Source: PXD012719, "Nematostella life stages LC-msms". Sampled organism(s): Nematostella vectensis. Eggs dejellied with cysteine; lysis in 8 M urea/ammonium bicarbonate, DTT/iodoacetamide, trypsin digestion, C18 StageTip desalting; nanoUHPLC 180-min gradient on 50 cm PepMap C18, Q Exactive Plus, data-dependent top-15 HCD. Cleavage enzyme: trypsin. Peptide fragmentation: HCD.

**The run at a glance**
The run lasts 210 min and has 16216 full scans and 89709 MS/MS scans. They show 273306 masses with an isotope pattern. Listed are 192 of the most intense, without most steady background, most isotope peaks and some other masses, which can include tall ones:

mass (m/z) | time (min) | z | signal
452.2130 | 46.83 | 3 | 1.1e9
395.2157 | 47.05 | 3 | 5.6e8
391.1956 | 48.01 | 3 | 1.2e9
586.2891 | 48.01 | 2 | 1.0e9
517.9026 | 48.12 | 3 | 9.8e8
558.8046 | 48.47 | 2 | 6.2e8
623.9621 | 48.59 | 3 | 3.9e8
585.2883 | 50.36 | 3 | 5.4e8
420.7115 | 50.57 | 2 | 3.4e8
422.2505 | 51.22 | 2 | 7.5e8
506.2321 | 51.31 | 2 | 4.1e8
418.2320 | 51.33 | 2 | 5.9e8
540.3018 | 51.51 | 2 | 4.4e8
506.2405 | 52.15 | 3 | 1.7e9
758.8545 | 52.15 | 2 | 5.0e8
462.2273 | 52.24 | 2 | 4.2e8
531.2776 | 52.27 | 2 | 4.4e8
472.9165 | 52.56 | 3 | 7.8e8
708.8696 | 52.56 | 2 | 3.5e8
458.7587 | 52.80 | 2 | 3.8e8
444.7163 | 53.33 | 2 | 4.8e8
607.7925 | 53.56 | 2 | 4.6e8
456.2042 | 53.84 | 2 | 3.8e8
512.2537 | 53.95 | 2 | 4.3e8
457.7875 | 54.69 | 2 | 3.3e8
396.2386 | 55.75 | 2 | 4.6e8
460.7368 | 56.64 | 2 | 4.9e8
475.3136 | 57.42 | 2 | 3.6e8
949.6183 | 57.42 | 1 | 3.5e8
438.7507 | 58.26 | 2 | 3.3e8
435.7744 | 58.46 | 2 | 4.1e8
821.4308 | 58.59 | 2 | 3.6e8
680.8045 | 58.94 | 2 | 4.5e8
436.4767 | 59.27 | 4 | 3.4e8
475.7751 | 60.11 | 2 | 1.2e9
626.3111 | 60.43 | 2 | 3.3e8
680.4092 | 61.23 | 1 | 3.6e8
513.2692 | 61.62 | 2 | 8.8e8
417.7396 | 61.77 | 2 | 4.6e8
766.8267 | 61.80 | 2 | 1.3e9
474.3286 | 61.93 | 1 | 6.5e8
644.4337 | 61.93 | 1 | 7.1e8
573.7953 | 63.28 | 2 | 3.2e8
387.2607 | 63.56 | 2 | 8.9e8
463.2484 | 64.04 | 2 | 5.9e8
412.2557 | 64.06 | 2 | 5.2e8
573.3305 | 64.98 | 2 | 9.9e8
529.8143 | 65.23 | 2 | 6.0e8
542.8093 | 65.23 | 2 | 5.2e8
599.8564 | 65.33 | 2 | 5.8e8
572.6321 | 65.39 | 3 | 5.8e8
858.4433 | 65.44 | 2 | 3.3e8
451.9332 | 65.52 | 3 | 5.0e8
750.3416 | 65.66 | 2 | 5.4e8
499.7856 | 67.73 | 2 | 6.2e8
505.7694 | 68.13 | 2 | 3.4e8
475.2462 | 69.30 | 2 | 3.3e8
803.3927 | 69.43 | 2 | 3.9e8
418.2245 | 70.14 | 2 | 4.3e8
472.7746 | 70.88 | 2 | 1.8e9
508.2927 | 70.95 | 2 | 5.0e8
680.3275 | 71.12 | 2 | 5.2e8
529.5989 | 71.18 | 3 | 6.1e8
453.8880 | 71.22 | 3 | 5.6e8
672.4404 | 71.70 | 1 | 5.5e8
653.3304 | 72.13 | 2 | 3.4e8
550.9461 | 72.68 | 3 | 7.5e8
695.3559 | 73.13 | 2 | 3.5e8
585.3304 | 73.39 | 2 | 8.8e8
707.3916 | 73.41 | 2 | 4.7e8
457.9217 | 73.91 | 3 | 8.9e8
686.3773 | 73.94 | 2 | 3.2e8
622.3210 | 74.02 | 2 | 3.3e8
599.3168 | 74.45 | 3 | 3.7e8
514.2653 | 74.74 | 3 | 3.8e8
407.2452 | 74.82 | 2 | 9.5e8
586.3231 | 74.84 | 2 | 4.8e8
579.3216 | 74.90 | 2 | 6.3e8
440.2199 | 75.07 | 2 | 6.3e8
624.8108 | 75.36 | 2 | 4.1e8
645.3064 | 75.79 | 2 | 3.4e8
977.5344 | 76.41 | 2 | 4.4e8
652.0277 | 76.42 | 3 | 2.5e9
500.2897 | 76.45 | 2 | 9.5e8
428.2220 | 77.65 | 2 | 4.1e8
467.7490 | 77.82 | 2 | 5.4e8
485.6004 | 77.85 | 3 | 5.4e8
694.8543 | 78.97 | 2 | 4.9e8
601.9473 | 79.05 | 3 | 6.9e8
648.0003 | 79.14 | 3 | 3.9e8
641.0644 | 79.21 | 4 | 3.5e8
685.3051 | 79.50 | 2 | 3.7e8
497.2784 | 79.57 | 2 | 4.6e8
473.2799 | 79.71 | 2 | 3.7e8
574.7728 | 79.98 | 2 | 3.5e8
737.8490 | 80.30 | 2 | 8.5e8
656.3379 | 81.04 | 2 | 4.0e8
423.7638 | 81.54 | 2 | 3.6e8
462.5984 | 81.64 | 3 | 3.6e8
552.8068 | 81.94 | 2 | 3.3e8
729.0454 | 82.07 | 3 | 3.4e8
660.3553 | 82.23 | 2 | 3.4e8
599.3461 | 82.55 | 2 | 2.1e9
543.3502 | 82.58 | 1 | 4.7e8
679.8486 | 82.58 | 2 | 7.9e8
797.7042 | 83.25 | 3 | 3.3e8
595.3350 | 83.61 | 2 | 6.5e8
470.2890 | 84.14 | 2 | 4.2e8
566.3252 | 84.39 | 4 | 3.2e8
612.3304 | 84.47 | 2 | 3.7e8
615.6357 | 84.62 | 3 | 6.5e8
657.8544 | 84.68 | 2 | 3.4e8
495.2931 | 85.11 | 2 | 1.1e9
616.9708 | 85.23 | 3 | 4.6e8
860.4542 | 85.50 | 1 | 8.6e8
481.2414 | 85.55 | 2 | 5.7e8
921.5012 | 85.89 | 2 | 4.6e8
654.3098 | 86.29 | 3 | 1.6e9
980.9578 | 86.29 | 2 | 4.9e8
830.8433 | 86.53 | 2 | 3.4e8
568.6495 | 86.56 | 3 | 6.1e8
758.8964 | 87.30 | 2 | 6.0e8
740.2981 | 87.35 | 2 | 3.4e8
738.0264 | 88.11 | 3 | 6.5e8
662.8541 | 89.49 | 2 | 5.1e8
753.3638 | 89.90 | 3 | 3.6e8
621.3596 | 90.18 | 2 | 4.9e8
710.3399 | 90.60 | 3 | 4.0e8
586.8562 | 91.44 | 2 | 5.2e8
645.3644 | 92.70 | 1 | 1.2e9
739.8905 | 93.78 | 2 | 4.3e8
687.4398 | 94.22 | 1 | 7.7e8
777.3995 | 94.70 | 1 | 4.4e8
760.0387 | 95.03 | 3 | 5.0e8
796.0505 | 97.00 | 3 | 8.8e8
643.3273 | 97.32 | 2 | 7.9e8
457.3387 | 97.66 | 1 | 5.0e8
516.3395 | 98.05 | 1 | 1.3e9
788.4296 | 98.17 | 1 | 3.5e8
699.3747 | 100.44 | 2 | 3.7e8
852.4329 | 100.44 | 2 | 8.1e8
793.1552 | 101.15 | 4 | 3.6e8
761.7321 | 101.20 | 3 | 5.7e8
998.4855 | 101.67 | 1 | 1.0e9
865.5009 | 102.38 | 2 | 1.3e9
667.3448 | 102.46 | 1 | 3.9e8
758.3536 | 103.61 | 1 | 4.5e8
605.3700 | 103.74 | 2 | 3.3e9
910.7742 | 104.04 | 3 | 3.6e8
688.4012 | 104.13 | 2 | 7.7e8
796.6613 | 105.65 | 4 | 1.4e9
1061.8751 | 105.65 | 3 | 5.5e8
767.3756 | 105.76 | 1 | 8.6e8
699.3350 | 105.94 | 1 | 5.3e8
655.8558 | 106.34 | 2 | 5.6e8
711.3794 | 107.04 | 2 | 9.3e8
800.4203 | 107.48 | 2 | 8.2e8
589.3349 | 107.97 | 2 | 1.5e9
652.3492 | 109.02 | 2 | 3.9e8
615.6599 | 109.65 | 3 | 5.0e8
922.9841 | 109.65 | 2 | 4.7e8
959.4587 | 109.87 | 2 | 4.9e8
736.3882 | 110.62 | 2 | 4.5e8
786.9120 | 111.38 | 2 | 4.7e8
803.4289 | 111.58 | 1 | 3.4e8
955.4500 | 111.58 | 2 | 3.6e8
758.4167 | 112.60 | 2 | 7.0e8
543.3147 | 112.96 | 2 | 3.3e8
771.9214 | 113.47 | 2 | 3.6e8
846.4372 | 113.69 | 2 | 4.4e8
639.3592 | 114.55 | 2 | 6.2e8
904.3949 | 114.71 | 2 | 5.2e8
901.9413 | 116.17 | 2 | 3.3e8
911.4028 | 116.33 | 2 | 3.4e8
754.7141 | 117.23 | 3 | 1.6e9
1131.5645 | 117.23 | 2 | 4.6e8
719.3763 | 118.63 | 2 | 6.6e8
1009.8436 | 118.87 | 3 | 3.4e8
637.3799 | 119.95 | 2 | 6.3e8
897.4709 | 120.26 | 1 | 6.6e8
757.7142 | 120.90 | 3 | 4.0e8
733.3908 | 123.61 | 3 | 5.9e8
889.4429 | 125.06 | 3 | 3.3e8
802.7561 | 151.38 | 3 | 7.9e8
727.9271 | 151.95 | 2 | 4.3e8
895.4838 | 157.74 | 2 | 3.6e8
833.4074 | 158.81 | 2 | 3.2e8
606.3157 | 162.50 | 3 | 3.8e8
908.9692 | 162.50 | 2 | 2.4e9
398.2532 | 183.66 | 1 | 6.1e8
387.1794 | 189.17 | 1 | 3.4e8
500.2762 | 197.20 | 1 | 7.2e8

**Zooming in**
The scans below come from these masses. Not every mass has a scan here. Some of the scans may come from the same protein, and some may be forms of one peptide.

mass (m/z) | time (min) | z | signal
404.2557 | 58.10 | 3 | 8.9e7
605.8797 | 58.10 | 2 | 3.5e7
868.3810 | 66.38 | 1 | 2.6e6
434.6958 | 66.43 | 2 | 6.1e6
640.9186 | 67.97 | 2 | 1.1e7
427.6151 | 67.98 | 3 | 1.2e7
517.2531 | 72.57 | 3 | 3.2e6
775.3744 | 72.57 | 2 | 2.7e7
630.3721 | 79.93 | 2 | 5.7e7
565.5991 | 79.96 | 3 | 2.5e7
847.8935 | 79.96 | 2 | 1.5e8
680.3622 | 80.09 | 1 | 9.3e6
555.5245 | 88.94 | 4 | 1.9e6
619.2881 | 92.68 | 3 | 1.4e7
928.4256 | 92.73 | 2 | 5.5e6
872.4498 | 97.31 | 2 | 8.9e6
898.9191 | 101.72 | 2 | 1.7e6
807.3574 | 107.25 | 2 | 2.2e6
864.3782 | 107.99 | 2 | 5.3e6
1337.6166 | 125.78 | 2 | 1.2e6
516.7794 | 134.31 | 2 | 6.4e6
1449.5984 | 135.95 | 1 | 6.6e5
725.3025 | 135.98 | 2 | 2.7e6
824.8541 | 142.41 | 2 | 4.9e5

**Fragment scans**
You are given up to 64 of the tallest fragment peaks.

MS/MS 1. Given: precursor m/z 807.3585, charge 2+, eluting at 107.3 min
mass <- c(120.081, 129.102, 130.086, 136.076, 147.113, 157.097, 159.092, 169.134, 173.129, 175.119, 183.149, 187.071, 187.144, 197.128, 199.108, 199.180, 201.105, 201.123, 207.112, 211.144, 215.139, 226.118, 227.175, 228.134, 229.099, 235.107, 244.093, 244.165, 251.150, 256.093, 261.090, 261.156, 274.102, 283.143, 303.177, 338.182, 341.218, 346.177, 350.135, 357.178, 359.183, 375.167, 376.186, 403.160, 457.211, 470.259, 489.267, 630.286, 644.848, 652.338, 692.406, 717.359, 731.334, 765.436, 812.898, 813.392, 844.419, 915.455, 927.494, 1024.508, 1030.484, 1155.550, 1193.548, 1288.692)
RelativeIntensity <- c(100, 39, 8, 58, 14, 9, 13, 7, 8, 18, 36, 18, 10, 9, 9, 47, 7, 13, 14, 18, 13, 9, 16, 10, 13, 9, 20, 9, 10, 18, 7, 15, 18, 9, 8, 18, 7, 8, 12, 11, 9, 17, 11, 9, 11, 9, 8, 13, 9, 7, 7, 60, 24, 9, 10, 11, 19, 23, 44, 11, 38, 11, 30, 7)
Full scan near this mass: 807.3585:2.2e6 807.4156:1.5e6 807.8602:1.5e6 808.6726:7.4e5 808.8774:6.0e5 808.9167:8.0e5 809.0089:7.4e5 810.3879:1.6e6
Top hit: ADSFYDALTYEYR (99%)
Assigned peaks:
120.081 → immonium F
136.076 → immonium Y
175.119 → y1
187.071 → b2
256.093 → b3-H2O
274.102 → b3
338.182 → y2
350.135 → int DSF
403.160 → b4-H2O
630.286 → y4
731.334 → y5
844.419 → y6
915.455 → y7
1030.484 → y8
1193.548 → y9

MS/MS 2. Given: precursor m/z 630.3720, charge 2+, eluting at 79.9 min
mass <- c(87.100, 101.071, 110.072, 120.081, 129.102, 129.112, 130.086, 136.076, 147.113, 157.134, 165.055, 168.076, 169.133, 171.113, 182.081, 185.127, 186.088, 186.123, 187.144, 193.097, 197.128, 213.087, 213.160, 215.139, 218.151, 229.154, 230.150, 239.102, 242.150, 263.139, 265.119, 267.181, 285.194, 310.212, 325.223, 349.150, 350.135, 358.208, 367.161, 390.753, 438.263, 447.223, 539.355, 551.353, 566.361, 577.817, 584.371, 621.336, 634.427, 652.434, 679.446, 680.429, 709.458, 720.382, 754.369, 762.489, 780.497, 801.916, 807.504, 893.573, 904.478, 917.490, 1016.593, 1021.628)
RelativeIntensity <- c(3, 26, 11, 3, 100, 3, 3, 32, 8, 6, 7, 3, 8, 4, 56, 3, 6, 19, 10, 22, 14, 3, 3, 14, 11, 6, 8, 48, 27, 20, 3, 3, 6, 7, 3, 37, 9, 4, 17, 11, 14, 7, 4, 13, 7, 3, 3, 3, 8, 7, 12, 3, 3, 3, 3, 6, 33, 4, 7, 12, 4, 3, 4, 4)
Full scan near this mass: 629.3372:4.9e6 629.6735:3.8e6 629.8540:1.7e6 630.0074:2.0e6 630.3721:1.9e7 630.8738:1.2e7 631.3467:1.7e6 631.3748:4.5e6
Top hit: LTKPVIGAIQGY (99%)
Assigned peaks:
101.071 → immonium Q
136.076 → immonium Y
182.081 → y1
187.144 → a2
197.128 → b2-H2O
215.139 → b2
239.102 → y2
242.150 → int IGA
310.212 → int PVI
325.223 → b3-H2O
349.150 → y3-H2O
350.135 → y3-NH3
367.161 → y3
390.753 → b8++
539.355 → b5
551.353 → int PVIGAI
634.427 → b6-H2O
652.434 → b6
709.458 → b7
762.489 → b8-H2O
780.497 → b8
893.573 → b9

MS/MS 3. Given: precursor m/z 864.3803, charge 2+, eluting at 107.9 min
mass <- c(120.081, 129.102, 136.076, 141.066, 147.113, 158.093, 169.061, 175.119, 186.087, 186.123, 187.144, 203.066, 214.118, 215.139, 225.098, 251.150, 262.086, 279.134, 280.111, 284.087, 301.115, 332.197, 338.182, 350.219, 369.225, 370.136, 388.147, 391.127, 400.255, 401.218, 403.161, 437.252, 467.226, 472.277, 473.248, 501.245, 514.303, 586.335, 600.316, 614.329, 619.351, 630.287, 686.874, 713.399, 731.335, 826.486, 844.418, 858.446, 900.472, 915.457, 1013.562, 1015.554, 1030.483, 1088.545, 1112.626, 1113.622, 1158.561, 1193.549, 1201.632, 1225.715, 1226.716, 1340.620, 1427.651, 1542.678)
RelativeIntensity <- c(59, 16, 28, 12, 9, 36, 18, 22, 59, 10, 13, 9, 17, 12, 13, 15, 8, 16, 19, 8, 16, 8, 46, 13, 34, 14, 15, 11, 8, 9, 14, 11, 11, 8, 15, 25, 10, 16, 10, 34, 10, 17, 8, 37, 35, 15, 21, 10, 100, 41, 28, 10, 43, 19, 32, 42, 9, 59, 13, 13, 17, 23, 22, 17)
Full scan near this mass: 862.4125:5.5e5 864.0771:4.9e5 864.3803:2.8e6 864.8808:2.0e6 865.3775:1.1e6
Compared with scan 1, the neutral mass is about 114.04 Da heavier. Shared peaks include that scan's y1, y2, y4, y5, y6, y7, y8 and y9. Moved by the same mass: that scan's b2 to 301.115 (b3 here), b3 to 388.147 (b4 here).
Top hit: NADSFYDALTYEYR (99%)
Assigned peaks:
120.081 → immonium F
136.076 → immonium Y
158.093 → a2
169.061 → b2-NH3
175.119 → y1
186.087 → b2
187.144 → int LT-CO
203.066 → int DS
215.139 → int LT
284.087 → b3-NH3
301.115 → b3
338.182 → y2
370.136 → b4-H2O
388.147 → b4
467.226 → y3
630.287 → y4
731.335 → y5
844.418 → y6
915.457 → y7
1030.483 → y8
1193.549 → y9
1340.620 → y10
1427.651 → y11
1542.678 → y12

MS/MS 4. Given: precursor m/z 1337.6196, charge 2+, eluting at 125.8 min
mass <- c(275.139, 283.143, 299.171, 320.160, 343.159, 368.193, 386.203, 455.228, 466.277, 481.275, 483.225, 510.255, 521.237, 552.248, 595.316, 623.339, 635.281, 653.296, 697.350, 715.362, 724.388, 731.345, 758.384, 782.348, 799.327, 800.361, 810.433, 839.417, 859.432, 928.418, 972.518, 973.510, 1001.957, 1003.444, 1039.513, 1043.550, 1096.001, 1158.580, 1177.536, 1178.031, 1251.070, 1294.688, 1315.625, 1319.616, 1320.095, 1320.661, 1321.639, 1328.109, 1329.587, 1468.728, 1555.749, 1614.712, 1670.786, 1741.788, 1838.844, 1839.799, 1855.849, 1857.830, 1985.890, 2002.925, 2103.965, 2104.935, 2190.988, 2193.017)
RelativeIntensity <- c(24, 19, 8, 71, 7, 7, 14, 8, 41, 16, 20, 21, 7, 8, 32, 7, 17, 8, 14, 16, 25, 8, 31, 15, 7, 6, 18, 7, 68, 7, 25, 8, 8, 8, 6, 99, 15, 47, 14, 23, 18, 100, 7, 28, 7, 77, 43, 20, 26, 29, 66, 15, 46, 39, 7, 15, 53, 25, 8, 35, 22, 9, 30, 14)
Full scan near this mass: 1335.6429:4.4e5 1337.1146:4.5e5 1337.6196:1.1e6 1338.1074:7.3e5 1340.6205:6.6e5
Top hit: TAFYSTFNADSFYDALTYEYRK isolated at M+1 (99%)
Assigned peaks:
320.160 → b3
455.228 → a4
466.277 → y3
483.225 → b4
552.248 → b5-H2O
595.316 → y4
653.296 → b6-H2O
758.384 → y5
800.361 → b7-H2O
859.432 → y6
928.418 → y15++
972.518 → y7
1001.957 → y16++
1003.444 → b9
1043.550 → y8
1096.001 → y18++
1158.580 → y9
1177.536 → y19++
1178.031 → y19++ isotope
1251.070 → y20++
1321.639 → y10
1328.109 → prec-H2O++
1468.728 → y11
1555.749 → y12
1670.786 → y13
1741.788 → y14
1838.844 → y15-NH3
1855.849 → y15
1985.890 → y16-NH3
2002.925 → y16
2103.965 → y17
2190.988 → y18

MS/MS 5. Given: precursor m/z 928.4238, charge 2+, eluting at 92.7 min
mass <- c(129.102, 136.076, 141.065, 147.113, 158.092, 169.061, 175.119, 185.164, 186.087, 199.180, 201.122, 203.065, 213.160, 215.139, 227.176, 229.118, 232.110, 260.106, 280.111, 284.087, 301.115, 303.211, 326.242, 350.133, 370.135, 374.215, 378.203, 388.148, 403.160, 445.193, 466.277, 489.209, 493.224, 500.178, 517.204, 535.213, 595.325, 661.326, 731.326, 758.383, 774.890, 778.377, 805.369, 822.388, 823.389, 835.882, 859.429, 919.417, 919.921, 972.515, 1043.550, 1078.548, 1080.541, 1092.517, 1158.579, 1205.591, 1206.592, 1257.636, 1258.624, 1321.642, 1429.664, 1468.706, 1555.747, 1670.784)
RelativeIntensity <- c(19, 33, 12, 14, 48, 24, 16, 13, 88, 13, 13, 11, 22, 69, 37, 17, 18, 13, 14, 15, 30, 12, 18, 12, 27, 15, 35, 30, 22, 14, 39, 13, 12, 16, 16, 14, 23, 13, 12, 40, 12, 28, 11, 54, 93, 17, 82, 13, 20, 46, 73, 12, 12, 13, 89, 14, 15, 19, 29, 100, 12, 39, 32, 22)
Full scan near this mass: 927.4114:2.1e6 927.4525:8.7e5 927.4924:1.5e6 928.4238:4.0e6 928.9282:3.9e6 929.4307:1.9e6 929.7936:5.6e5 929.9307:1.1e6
Compared with scan 3, this peptide measures about 128.09 Da heavier. Shared peaks include that scan's b2, b3 and b4. Shifted by that mass: that scan's y1 to 303.211 (y2 here), y2 to 466.277 (y3 here), y3 to 595.325 (y4 here), y4 to 758.383 (y5 here), y5 to 859.429 (y6 here).
Top hit: NADSFYDALTYEYRK (99%)
Assigned peaks:
129.102 → y1-H2O
136.076 → immonium Y
147.113 → y1
158.092 → a2
169.061 → b2-NH3
186.087 → b2
203.065 → int DS
215.139 → int LT
284.087 → b3-NH3
301.115 → b3
303.211 → y2
350.133 → int DSF
370.135 → b4-H2O
378.203 → int LTY
388.148 → b4
466.277 → y3
517.204 → b5-H2O
535.213 → b5
595.325 → y4
661.326 → y10++
758.383 → y5
778.377 → y12++
835.882 → y13++
859.429 → y6
919.417 → prec-H2O++
919.921 → prec-NH3++
972.515 → y7
1043.550 → y8
1158.579 → y9
1321.642 → y10
1468.706 → y11
1555.747 → y12
1670.784 → y13

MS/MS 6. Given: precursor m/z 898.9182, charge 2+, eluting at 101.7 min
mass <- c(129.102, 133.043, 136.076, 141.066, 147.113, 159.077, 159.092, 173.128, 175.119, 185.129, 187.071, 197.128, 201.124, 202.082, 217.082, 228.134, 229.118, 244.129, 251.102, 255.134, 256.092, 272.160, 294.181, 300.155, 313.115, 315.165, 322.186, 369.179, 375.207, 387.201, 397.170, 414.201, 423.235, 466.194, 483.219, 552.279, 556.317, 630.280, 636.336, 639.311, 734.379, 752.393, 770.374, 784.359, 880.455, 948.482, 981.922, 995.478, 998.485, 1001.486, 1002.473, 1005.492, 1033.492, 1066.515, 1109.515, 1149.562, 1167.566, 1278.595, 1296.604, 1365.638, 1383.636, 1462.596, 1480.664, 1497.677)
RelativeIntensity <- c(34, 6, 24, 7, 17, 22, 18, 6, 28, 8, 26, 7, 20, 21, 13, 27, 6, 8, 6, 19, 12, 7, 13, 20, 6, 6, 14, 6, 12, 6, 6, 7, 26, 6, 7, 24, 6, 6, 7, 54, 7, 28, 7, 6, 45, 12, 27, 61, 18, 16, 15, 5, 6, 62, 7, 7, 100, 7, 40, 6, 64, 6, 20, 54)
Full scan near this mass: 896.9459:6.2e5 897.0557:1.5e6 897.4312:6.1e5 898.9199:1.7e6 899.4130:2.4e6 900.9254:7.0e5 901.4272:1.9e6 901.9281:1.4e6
Top hit: N(+0.98)AINSETADQLSETFR (95%)
Assigned peaks:
159.077 → a2
173.128 → int LS-CO
175.119 → y1
185.129 → int AI
187.071 → b2
201.124 → int LS
202.082 → int NS
217.082 → int SE
228.134 → int IN
272.160 → a3
300.155 → b3
315.165 → int INS
322.186 → y2
397.170 → b4-NH3
414.201 → b4
423.235 → y3
483.219 → b5-H2O
552.279 → y4
630.280 → b6
639.311 → y5
734.379 → y6-H2O
752.393 → y6
880.455 → y7
995.478 → y8
1066.515 → y9
1149.562 → y10-H2O
1167.566 → y10
1278.595 → y11-H2O
1296.604 → y11
1365.638 → y12-H2O
1383.636 → y12
1480.664 → y13-NH3
1497.677 → y13

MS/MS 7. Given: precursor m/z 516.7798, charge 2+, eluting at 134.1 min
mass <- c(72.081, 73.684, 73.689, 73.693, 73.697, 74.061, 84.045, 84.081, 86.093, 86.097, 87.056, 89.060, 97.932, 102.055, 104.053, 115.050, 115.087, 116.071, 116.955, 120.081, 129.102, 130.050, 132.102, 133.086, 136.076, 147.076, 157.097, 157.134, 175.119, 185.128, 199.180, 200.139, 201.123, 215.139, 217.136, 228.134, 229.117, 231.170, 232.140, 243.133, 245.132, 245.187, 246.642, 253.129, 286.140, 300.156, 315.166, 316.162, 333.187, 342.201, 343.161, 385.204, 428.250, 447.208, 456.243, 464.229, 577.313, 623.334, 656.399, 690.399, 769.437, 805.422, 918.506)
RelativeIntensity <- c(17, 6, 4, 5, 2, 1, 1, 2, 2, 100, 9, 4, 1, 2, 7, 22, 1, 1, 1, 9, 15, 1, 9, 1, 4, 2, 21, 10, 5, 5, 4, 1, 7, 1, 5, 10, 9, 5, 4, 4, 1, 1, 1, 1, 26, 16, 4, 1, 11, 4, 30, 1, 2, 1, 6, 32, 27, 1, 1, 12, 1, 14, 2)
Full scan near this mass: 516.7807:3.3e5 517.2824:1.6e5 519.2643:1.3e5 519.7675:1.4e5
Top hit: (+43.01)-ALDLIMTGR (90%)
Assigned peaks:
74.061 → immonium T
86.097 → immonium L/I
87.056 → a1
104.053 → immonium M
115.050 → b1
175.119 → y1
200.139 → a2
201.123 → int LD-CO
217.136 → int IM-CO
228.134 → b2
229.117 → int LD
232.140 → y2
245.132 → int IM
315.166 → a3
316.162 → y3-NH3
333.187 → y3
342.201 → int LDL
343.161 → b3
428.250 → a4
456.243 → b4
464.229 → y4
577.313 → y5
690.399 → y6
805.422 → y7
918.506 → y8

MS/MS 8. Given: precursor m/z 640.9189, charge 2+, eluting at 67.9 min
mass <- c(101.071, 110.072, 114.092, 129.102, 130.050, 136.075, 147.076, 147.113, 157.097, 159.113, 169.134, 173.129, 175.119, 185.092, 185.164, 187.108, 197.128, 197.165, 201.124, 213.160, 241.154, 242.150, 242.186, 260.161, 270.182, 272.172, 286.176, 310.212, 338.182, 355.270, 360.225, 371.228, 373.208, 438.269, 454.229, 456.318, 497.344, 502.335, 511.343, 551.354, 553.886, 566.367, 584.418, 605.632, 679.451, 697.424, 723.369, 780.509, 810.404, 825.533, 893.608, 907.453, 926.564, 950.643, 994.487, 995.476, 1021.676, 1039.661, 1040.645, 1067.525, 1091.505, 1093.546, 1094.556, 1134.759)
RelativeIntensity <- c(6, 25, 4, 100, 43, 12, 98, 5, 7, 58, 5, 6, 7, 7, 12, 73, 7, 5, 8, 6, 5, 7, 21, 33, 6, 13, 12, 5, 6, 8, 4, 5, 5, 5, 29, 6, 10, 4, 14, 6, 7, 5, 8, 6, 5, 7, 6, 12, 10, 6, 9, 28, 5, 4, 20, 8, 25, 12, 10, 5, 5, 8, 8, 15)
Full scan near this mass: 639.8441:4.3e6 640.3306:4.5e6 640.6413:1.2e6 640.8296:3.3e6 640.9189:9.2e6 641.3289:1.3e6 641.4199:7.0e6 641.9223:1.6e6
Top hit: LKLTKPVIGAIQ (98%)
Assigned peaks:
101.071 → immonium Q
130.050 → y1-NH3
147.076 → y1
242.150 → y2-H2O
242.186 → b2
260.161 → y2
270.182 → int VIG
310.212 → int PVI
355.270 → b3
438.269 → int PVIGA
456.318 → b4
502.335 → b10-H2O++
511.343 → b10++
551.354 → int PVIGAI
584.418 → b5
697.424 → y7
893.608 → b8
926.564 → y9
950.643 → b9
1021.676 → b10
1039.661 → y10
1134.759 → b11

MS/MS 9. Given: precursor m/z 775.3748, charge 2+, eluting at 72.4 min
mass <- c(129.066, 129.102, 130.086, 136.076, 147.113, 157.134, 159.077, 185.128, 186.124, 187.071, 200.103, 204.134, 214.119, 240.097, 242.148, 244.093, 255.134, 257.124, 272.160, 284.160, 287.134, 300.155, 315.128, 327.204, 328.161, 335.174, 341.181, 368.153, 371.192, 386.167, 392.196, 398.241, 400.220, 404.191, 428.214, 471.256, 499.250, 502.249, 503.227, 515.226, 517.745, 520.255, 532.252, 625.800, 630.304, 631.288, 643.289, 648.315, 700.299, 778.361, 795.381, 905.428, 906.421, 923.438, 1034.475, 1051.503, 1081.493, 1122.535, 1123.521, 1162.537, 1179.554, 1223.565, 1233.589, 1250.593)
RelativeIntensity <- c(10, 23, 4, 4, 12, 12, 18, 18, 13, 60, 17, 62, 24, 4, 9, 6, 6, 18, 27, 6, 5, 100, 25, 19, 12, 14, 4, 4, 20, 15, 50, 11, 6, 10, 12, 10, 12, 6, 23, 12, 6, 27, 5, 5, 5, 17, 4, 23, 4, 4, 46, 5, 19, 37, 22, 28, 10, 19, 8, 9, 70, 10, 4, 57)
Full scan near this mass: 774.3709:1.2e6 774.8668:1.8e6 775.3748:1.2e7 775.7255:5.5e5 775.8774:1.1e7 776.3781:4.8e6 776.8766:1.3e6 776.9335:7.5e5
Top hit: DAIAGAQQFQQGMGK (99%)
Assigned peaks:
129.066 → int AG
129.102 → y1-H2O
130.086 → y1-NH3
147.113 → y1
157.134 → int AI-CO
159.077 → a2
185.128 → int AI
186.124 → y2-H2O
187.071 → b2
200.103 → int AQ
204.134 → y2
242.148 → int IAG
257.124 → int QQ
272.160 → a3
300.155 → b3
328.161 → int AQQ
335.174 → y3
371.192 → b4
392.196 → y4
400.220 → a5
404.191 → int QQF
428.214 → b5
471.256 → a6
499.250 → b6
503.227 → y5-NH3
517.745 → y9-NH3++
520.255 → y5
532.252 → int QQFQ
625.800 → y12++
631.288 → y6-NH3
648.315 → y6
778.361 → y7-NH3
795.381 → y7
906.421 → y8-NH3
923.438 → y8
1034.475 → y9-NH3
1051.503 → y9
1122.535 → y10
1162.537 → y11-NH3
1179.554 → y11
1250.593 → y12

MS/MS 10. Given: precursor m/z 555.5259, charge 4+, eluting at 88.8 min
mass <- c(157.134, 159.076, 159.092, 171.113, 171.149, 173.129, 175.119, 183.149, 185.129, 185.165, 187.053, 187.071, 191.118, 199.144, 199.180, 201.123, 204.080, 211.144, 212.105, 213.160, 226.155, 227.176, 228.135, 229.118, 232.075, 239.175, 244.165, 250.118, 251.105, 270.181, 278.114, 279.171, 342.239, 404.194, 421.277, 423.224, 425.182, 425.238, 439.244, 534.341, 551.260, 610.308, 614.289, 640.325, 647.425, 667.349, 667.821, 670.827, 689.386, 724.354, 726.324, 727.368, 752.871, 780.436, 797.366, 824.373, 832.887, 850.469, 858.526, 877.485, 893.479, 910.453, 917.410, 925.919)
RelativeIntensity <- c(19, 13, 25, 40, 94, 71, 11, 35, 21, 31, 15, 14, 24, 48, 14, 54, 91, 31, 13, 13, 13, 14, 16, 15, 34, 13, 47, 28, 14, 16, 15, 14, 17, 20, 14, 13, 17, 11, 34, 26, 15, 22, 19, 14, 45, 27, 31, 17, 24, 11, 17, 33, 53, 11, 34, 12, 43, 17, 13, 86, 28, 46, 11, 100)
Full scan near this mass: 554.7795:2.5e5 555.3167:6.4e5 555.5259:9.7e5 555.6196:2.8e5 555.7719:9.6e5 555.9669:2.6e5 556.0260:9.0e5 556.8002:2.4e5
Top hit: VVAVGEC(+57.02)GLDFDRLHFC(+57.02)PK (99%)
Assigned peaks:
171.149 → a2
199.144 → b2
226.155 → y2-H2O
228.135 → int AVG
244.165 → y2
270.181 → b3
404.194 → y3
551.260 → y4
610.308 → y9++
667.821 → y10++
724.354 → y11++
752.871 → y12++
824.373 → y13-NH3++
832.887 → y13++
917.410 → y15-NH3++
925.919 → y15++

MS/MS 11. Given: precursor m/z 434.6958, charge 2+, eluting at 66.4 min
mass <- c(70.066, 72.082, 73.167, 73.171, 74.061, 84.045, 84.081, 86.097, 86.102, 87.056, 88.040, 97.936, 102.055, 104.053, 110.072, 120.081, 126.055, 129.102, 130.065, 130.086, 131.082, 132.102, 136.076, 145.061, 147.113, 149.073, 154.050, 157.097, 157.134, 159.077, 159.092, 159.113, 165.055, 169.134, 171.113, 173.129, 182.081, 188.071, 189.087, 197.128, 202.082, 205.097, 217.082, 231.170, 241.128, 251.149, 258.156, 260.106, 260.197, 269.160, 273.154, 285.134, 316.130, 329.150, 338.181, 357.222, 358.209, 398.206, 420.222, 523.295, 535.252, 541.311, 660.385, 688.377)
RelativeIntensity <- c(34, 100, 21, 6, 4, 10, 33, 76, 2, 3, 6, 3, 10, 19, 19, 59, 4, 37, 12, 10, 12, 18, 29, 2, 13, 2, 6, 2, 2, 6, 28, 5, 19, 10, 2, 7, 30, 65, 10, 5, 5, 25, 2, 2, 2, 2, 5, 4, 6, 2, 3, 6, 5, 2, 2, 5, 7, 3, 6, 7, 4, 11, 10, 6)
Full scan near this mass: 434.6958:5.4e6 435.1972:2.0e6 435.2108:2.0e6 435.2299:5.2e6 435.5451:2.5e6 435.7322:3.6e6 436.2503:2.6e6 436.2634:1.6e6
Top hit: KGSFDEW (90%)
Assigned peaks:
84.045 → immonium E-H2O
84.081 → immonium K-NH3
88.040 → immonium D
102.055 → immonium E
120.081 → immonium F
159.092 → immonium W
205.097 → y1
273.154 → b3
316.130 → y2-H2O
420.222 → b4
535.252 → b5

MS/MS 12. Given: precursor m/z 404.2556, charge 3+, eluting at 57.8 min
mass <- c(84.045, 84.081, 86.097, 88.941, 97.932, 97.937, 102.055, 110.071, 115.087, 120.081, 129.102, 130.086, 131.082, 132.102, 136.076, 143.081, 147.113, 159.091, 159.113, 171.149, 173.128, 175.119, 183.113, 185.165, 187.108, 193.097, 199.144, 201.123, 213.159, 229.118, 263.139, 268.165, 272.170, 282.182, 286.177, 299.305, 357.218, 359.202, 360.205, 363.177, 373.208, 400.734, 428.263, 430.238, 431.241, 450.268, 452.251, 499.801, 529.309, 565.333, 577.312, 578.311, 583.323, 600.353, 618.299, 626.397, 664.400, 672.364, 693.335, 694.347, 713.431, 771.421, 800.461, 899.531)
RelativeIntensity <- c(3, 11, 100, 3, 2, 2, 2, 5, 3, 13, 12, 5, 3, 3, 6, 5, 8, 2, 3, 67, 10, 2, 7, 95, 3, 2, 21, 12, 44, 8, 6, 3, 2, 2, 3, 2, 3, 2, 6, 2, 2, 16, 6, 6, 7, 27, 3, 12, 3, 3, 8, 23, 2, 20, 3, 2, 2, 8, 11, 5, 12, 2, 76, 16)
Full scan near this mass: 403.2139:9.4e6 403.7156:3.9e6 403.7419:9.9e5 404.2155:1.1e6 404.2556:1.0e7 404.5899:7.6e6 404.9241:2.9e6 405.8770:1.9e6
Top hit: VLVVSIARPEK (99%)
Assigned peaks:
84.045 → immonium E-H2O
84.081 → immonium K-NH3
86.097 → immonium L/I
102.055 → immonium E
129.102 → y1-H2O
130.086 → y1-NH3
147.113 → y1
171.149 → int VV-CO
173.128 → int SI-CO
183.113 → int SI-H2O
185.165 → a2
187.108 → y3++
199.144 → int VV
201.123 → int SI
213.159 → b2
268.165 → int VVS-H2O
286.177 → int VVS
357.218 → y6++
373.208 → y3
400.734 → y7++
428.263 → int SIAR
450.268 → y8++
499.801 → y9++
529.309 → y4
583.323 → y5-NH3
713.431 → y6
800.461 → y7
899.531 → y8

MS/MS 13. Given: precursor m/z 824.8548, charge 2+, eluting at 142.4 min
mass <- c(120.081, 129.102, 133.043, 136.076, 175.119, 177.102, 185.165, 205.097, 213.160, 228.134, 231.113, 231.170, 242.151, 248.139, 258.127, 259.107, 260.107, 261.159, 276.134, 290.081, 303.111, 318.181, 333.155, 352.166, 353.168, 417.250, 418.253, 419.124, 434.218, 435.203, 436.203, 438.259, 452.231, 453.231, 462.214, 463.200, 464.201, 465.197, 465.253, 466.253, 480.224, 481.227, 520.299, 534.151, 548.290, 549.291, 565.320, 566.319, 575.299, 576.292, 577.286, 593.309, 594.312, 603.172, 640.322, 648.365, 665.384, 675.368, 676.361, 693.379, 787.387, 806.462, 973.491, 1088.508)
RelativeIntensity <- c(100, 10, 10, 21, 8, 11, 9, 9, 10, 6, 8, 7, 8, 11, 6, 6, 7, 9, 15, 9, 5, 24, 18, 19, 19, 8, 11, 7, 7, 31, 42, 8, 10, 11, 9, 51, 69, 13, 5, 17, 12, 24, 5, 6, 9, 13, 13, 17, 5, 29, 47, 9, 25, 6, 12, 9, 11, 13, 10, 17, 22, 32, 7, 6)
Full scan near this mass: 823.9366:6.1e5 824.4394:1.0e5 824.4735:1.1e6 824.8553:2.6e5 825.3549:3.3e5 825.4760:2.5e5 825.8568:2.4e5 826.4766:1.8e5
Top hit: (+43.01)-VC(+57.02)EEDSVFGFFNR (70%)
Assigned peaks:
120.081 → immonium F
133.043 → immonium C(cam)
175.119 → y1
303.111 → b2
640.322 → y5
787.387 → y6
973.491 → y8
1088.508 → y9

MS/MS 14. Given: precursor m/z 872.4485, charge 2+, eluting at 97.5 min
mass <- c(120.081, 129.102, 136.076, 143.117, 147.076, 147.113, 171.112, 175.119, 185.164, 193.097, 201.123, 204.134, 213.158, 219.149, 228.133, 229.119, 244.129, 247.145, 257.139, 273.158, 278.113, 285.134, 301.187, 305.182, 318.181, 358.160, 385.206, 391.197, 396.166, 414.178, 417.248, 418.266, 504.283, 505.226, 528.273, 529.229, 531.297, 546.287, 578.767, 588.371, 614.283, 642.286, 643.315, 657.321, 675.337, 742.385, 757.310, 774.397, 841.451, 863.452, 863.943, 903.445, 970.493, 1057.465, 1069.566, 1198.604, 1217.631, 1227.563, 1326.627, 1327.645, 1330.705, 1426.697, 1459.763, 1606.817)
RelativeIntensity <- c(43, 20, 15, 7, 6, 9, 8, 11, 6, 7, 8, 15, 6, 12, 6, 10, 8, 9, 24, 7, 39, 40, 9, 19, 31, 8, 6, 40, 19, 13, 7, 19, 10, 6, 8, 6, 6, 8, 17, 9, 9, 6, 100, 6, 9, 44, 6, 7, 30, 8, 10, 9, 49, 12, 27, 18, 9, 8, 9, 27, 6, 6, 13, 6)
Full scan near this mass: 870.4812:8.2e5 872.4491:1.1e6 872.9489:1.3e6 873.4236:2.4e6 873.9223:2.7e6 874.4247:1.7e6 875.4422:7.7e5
Top hit: HFEIDDSVNVAVLTGK (99%)
Assigned peaks:
120.081 → immonium F
129.102 → y1-H2O
147.113 → y1
204.134 → y2
257.139 → a2
285.134 → b2
305.182 → y3
358.160 → int EID
396.166 → b3-H2O
414.178 → b3
418.266 → y4
505.226 → int FEID
529.229 → b9++
578.767 → b10++
588.371 → y6
614.283 → b11++
642.286 → b5
757.310 → b6
863.452 → prec-H2O++
863.943 → prec-NH3++
1057.465 → b9
1217.631 → y12
1227.563 → b11
1326.627 → b12
1330.705 → y13
1459.763 → y14
1606.817 → y15

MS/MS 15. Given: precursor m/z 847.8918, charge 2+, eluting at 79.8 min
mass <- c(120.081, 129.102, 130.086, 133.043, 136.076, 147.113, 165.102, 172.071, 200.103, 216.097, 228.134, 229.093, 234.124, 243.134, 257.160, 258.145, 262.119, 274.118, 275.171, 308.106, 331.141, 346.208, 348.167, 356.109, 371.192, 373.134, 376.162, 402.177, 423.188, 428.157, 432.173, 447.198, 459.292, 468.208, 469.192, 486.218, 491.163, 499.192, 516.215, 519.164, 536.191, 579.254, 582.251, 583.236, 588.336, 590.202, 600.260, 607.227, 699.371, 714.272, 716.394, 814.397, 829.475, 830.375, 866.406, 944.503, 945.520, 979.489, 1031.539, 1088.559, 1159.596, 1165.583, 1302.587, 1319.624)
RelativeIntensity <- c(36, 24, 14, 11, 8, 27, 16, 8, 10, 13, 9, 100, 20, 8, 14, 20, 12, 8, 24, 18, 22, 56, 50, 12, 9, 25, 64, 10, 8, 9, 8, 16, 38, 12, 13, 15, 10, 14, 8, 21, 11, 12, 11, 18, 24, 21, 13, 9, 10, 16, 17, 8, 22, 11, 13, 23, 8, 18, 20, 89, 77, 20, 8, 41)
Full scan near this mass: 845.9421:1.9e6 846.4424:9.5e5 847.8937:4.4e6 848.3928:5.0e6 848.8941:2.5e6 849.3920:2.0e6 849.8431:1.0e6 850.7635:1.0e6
Top hit: GGNFC(+57.02)AGSDLQELAQK (99%)
Assigned peaks:
120.081 → immonium F
129.102 → y1-H2O
130.086 → y1-NH3
133.043 → immonium C(cam)
147.113 → y1
172.071 → int GN
200.103 → int AQ
229.093 → b3
234.124 → int NF-CO
243.134 → int EL
257.160 → y2-H2O
258.145 → y2-NH3
262.119 → int NF
275.171 → y2
308.106 → int FC(+57.02)
346.208 → y3
348.167 → a4
371.192 → int LQE
376.162 → b4
459.292 → y4
486.218 → int DLQE
519.164 → b5-NH3
536.191 → b5
588.336 → y5
590.202 → b6-NH3
607.227 → b6
699.371 → y6-NH3
716.394 → y6
829.475 → y7
944.503 → y8
1031.539 → y9
1088.559 → y10
1159.596 → y11
1302.587 → y12-NH3
1319.624 → y12
Apparently also in the isolation window: SQDTVSVITSVASNC(+57.02)K [z=2] - b2 216.097, b4 432.173, y5 579.254, y8 866.406, y9 979.489, y11 1165.583

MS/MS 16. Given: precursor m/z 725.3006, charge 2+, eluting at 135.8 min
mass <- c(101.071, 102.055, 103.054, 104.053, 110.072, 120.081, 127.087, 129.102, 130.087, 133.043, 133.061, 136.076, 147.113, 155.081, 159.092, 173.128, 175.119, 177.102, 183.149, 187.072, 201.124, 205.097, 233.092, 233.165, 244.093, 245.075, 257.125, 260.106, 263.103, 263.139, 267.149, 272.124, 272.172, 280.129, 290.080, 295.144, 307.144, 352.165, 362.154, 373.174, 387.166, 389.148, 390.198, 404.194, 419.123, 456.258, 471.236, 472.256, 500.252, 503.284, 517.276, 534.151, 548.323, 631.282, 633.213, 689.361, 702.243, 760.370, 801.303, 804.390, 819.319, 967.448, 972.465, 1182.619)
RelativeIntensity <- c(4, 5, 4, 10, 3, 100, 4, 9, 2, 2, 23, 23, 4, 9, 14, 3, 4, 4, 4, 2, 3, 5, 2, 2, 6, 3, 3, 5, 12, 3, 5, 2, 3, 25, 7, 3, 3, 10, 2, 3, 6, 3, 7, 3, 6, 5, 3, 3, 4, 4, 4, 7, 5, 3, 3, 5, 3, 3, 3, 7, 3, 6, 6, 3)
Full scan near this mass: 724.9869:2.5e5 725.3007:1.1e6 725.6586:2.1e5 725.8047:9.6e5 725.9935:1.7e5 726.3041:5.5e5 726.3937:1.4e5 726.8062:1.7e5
Top hit: VC(+57.02)EEDSVFGFFN (99%)
Assigned peaks:
102.055 → immonium E
120.081 → immonium F
133.043 → immonium C(cam)
133.061 → y1
177.102 → int FG-CO
205.097 → int FG
245.075 → int ED
260.106 → b2
263.103 → y2-NH3
267.149 → int FF-CO
280.129 → y2
290.080 → int C(+57.02)E
295.144 → int FF
352.165 → int FGF
389.148 → b3
419.123 → int C(+57.02)EE
534.151 → int C(+57.02)EED
631.282 → y5
633.213 → b5
702.243 → b6-H2O
801.303 → b7-H2O
819.319 → b7

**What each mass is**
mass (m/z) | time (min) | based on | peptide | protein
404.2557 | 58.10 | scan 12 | VLVVSIARPEK | Uncharacterized protein (A7SWZ6)
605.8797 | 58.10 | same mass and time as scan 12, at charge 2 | VLVVSIARPEK | Uncharacterized protein (A7SWZ6)
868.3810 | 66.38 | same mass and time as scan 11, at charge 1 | KGSFDEW | Uncharacterized protein (A7SWZ6)
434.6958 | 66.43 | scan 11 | KGSFDEW | Uncharacterized protein (A7SWZ6)
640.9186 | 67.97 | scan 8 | LKLTKPVIGAIQ | Uncharacterized protein (A7SWZ6)
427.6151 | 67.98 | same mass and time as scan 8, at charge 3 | LKLTKPVIGAIQ | Uncharacterized protein (A7SWZ6)
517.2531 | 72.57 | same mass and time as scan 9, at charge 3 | DAIAGAQQFQQGMGK | Uncharacterized protein (A7SWZ6)
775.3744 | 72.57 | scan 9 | DAIAGAQQFQQGMGK | Uncharacterized protein (A7SWZ6)
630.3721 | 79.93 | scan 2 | LTKPVIGAIQGY | Uncharacterized protein (A7SWZ6)
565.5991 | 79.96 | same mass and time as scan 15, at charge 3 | GGNFC(+57.02)AGSDLQELAQK | Uncharacterized protein (A7SWZ6)
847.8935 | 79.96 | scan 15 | GGNFC(+57.02)AGSDLQELAQK | Uncharacterized protein (A7SWZ6)
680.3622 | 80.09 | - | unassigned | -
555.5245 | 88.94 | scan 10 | VVAVGEC(+57.02)GLDFDRLHFC(+57.02)PK | Deoxyribonuclease TATDN1 (A7RI60)
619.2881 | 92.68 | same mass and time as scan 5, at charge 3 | NADSFYDALTYEYRK | Uncharacterized protein (A7SWZ6)
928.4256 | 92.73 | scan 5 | NADSFYDALTYEYRK | Uncharacterized protein (A7SWZ6)
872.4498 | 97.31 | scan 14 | HFEIDDSVNVAVLTGK | Uncharacterized protein (A7SWZ6)
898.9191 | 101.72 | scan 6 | N(+0.98)AINSETADQLSETFR | Uncharacterized protein (A7SWZ6)
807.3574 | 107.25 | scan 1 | ADSFYDALTYEYR | Uncharacterized protein (A7SWZ6)
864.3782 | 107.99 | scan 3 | NADSFYDALTYEYR | Uncharacterized protein (A7SWZ6)
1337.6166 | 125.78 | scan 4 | TAFYSTFNADSFYDALTYEYRK isolated at M+1 | Uncharacterized protein (A7SWZ6)
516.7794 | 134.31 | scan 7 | (+43.01)-ALDLIMTGR | Uncharacterized protein (A7SWZ6)
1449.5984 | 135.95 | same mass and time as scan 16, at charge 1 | VC(+57.02)EEDSVFGFFN | Uncharacterized protein (A7SWZ6)
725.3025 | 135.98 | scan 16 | VC(+57.02)EEDSVFGFFN | Uncharacterized protein (A7SWZ6)
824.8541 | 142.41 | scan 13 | (+43.01)-VC(+57.02)EEDSVFGFFNR (uncertain) | Uncharacterized protein (A7SWZ6), if the peptide is right

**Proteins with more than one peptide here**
- Scans 1, 2, 3, 4, 5, 6, 7, 8, 9, 11, 12, 14, 15 and 16: 14 peptides of Uncharacterized protein (NEMVEDRAFT_v1g175175, A7SWZ6). These scans cover residues 38-48, 50-97, 121-134, 150-161, 185-193, 240-261 and 270-291 of its 291 residues. Scan 13 may belong here too.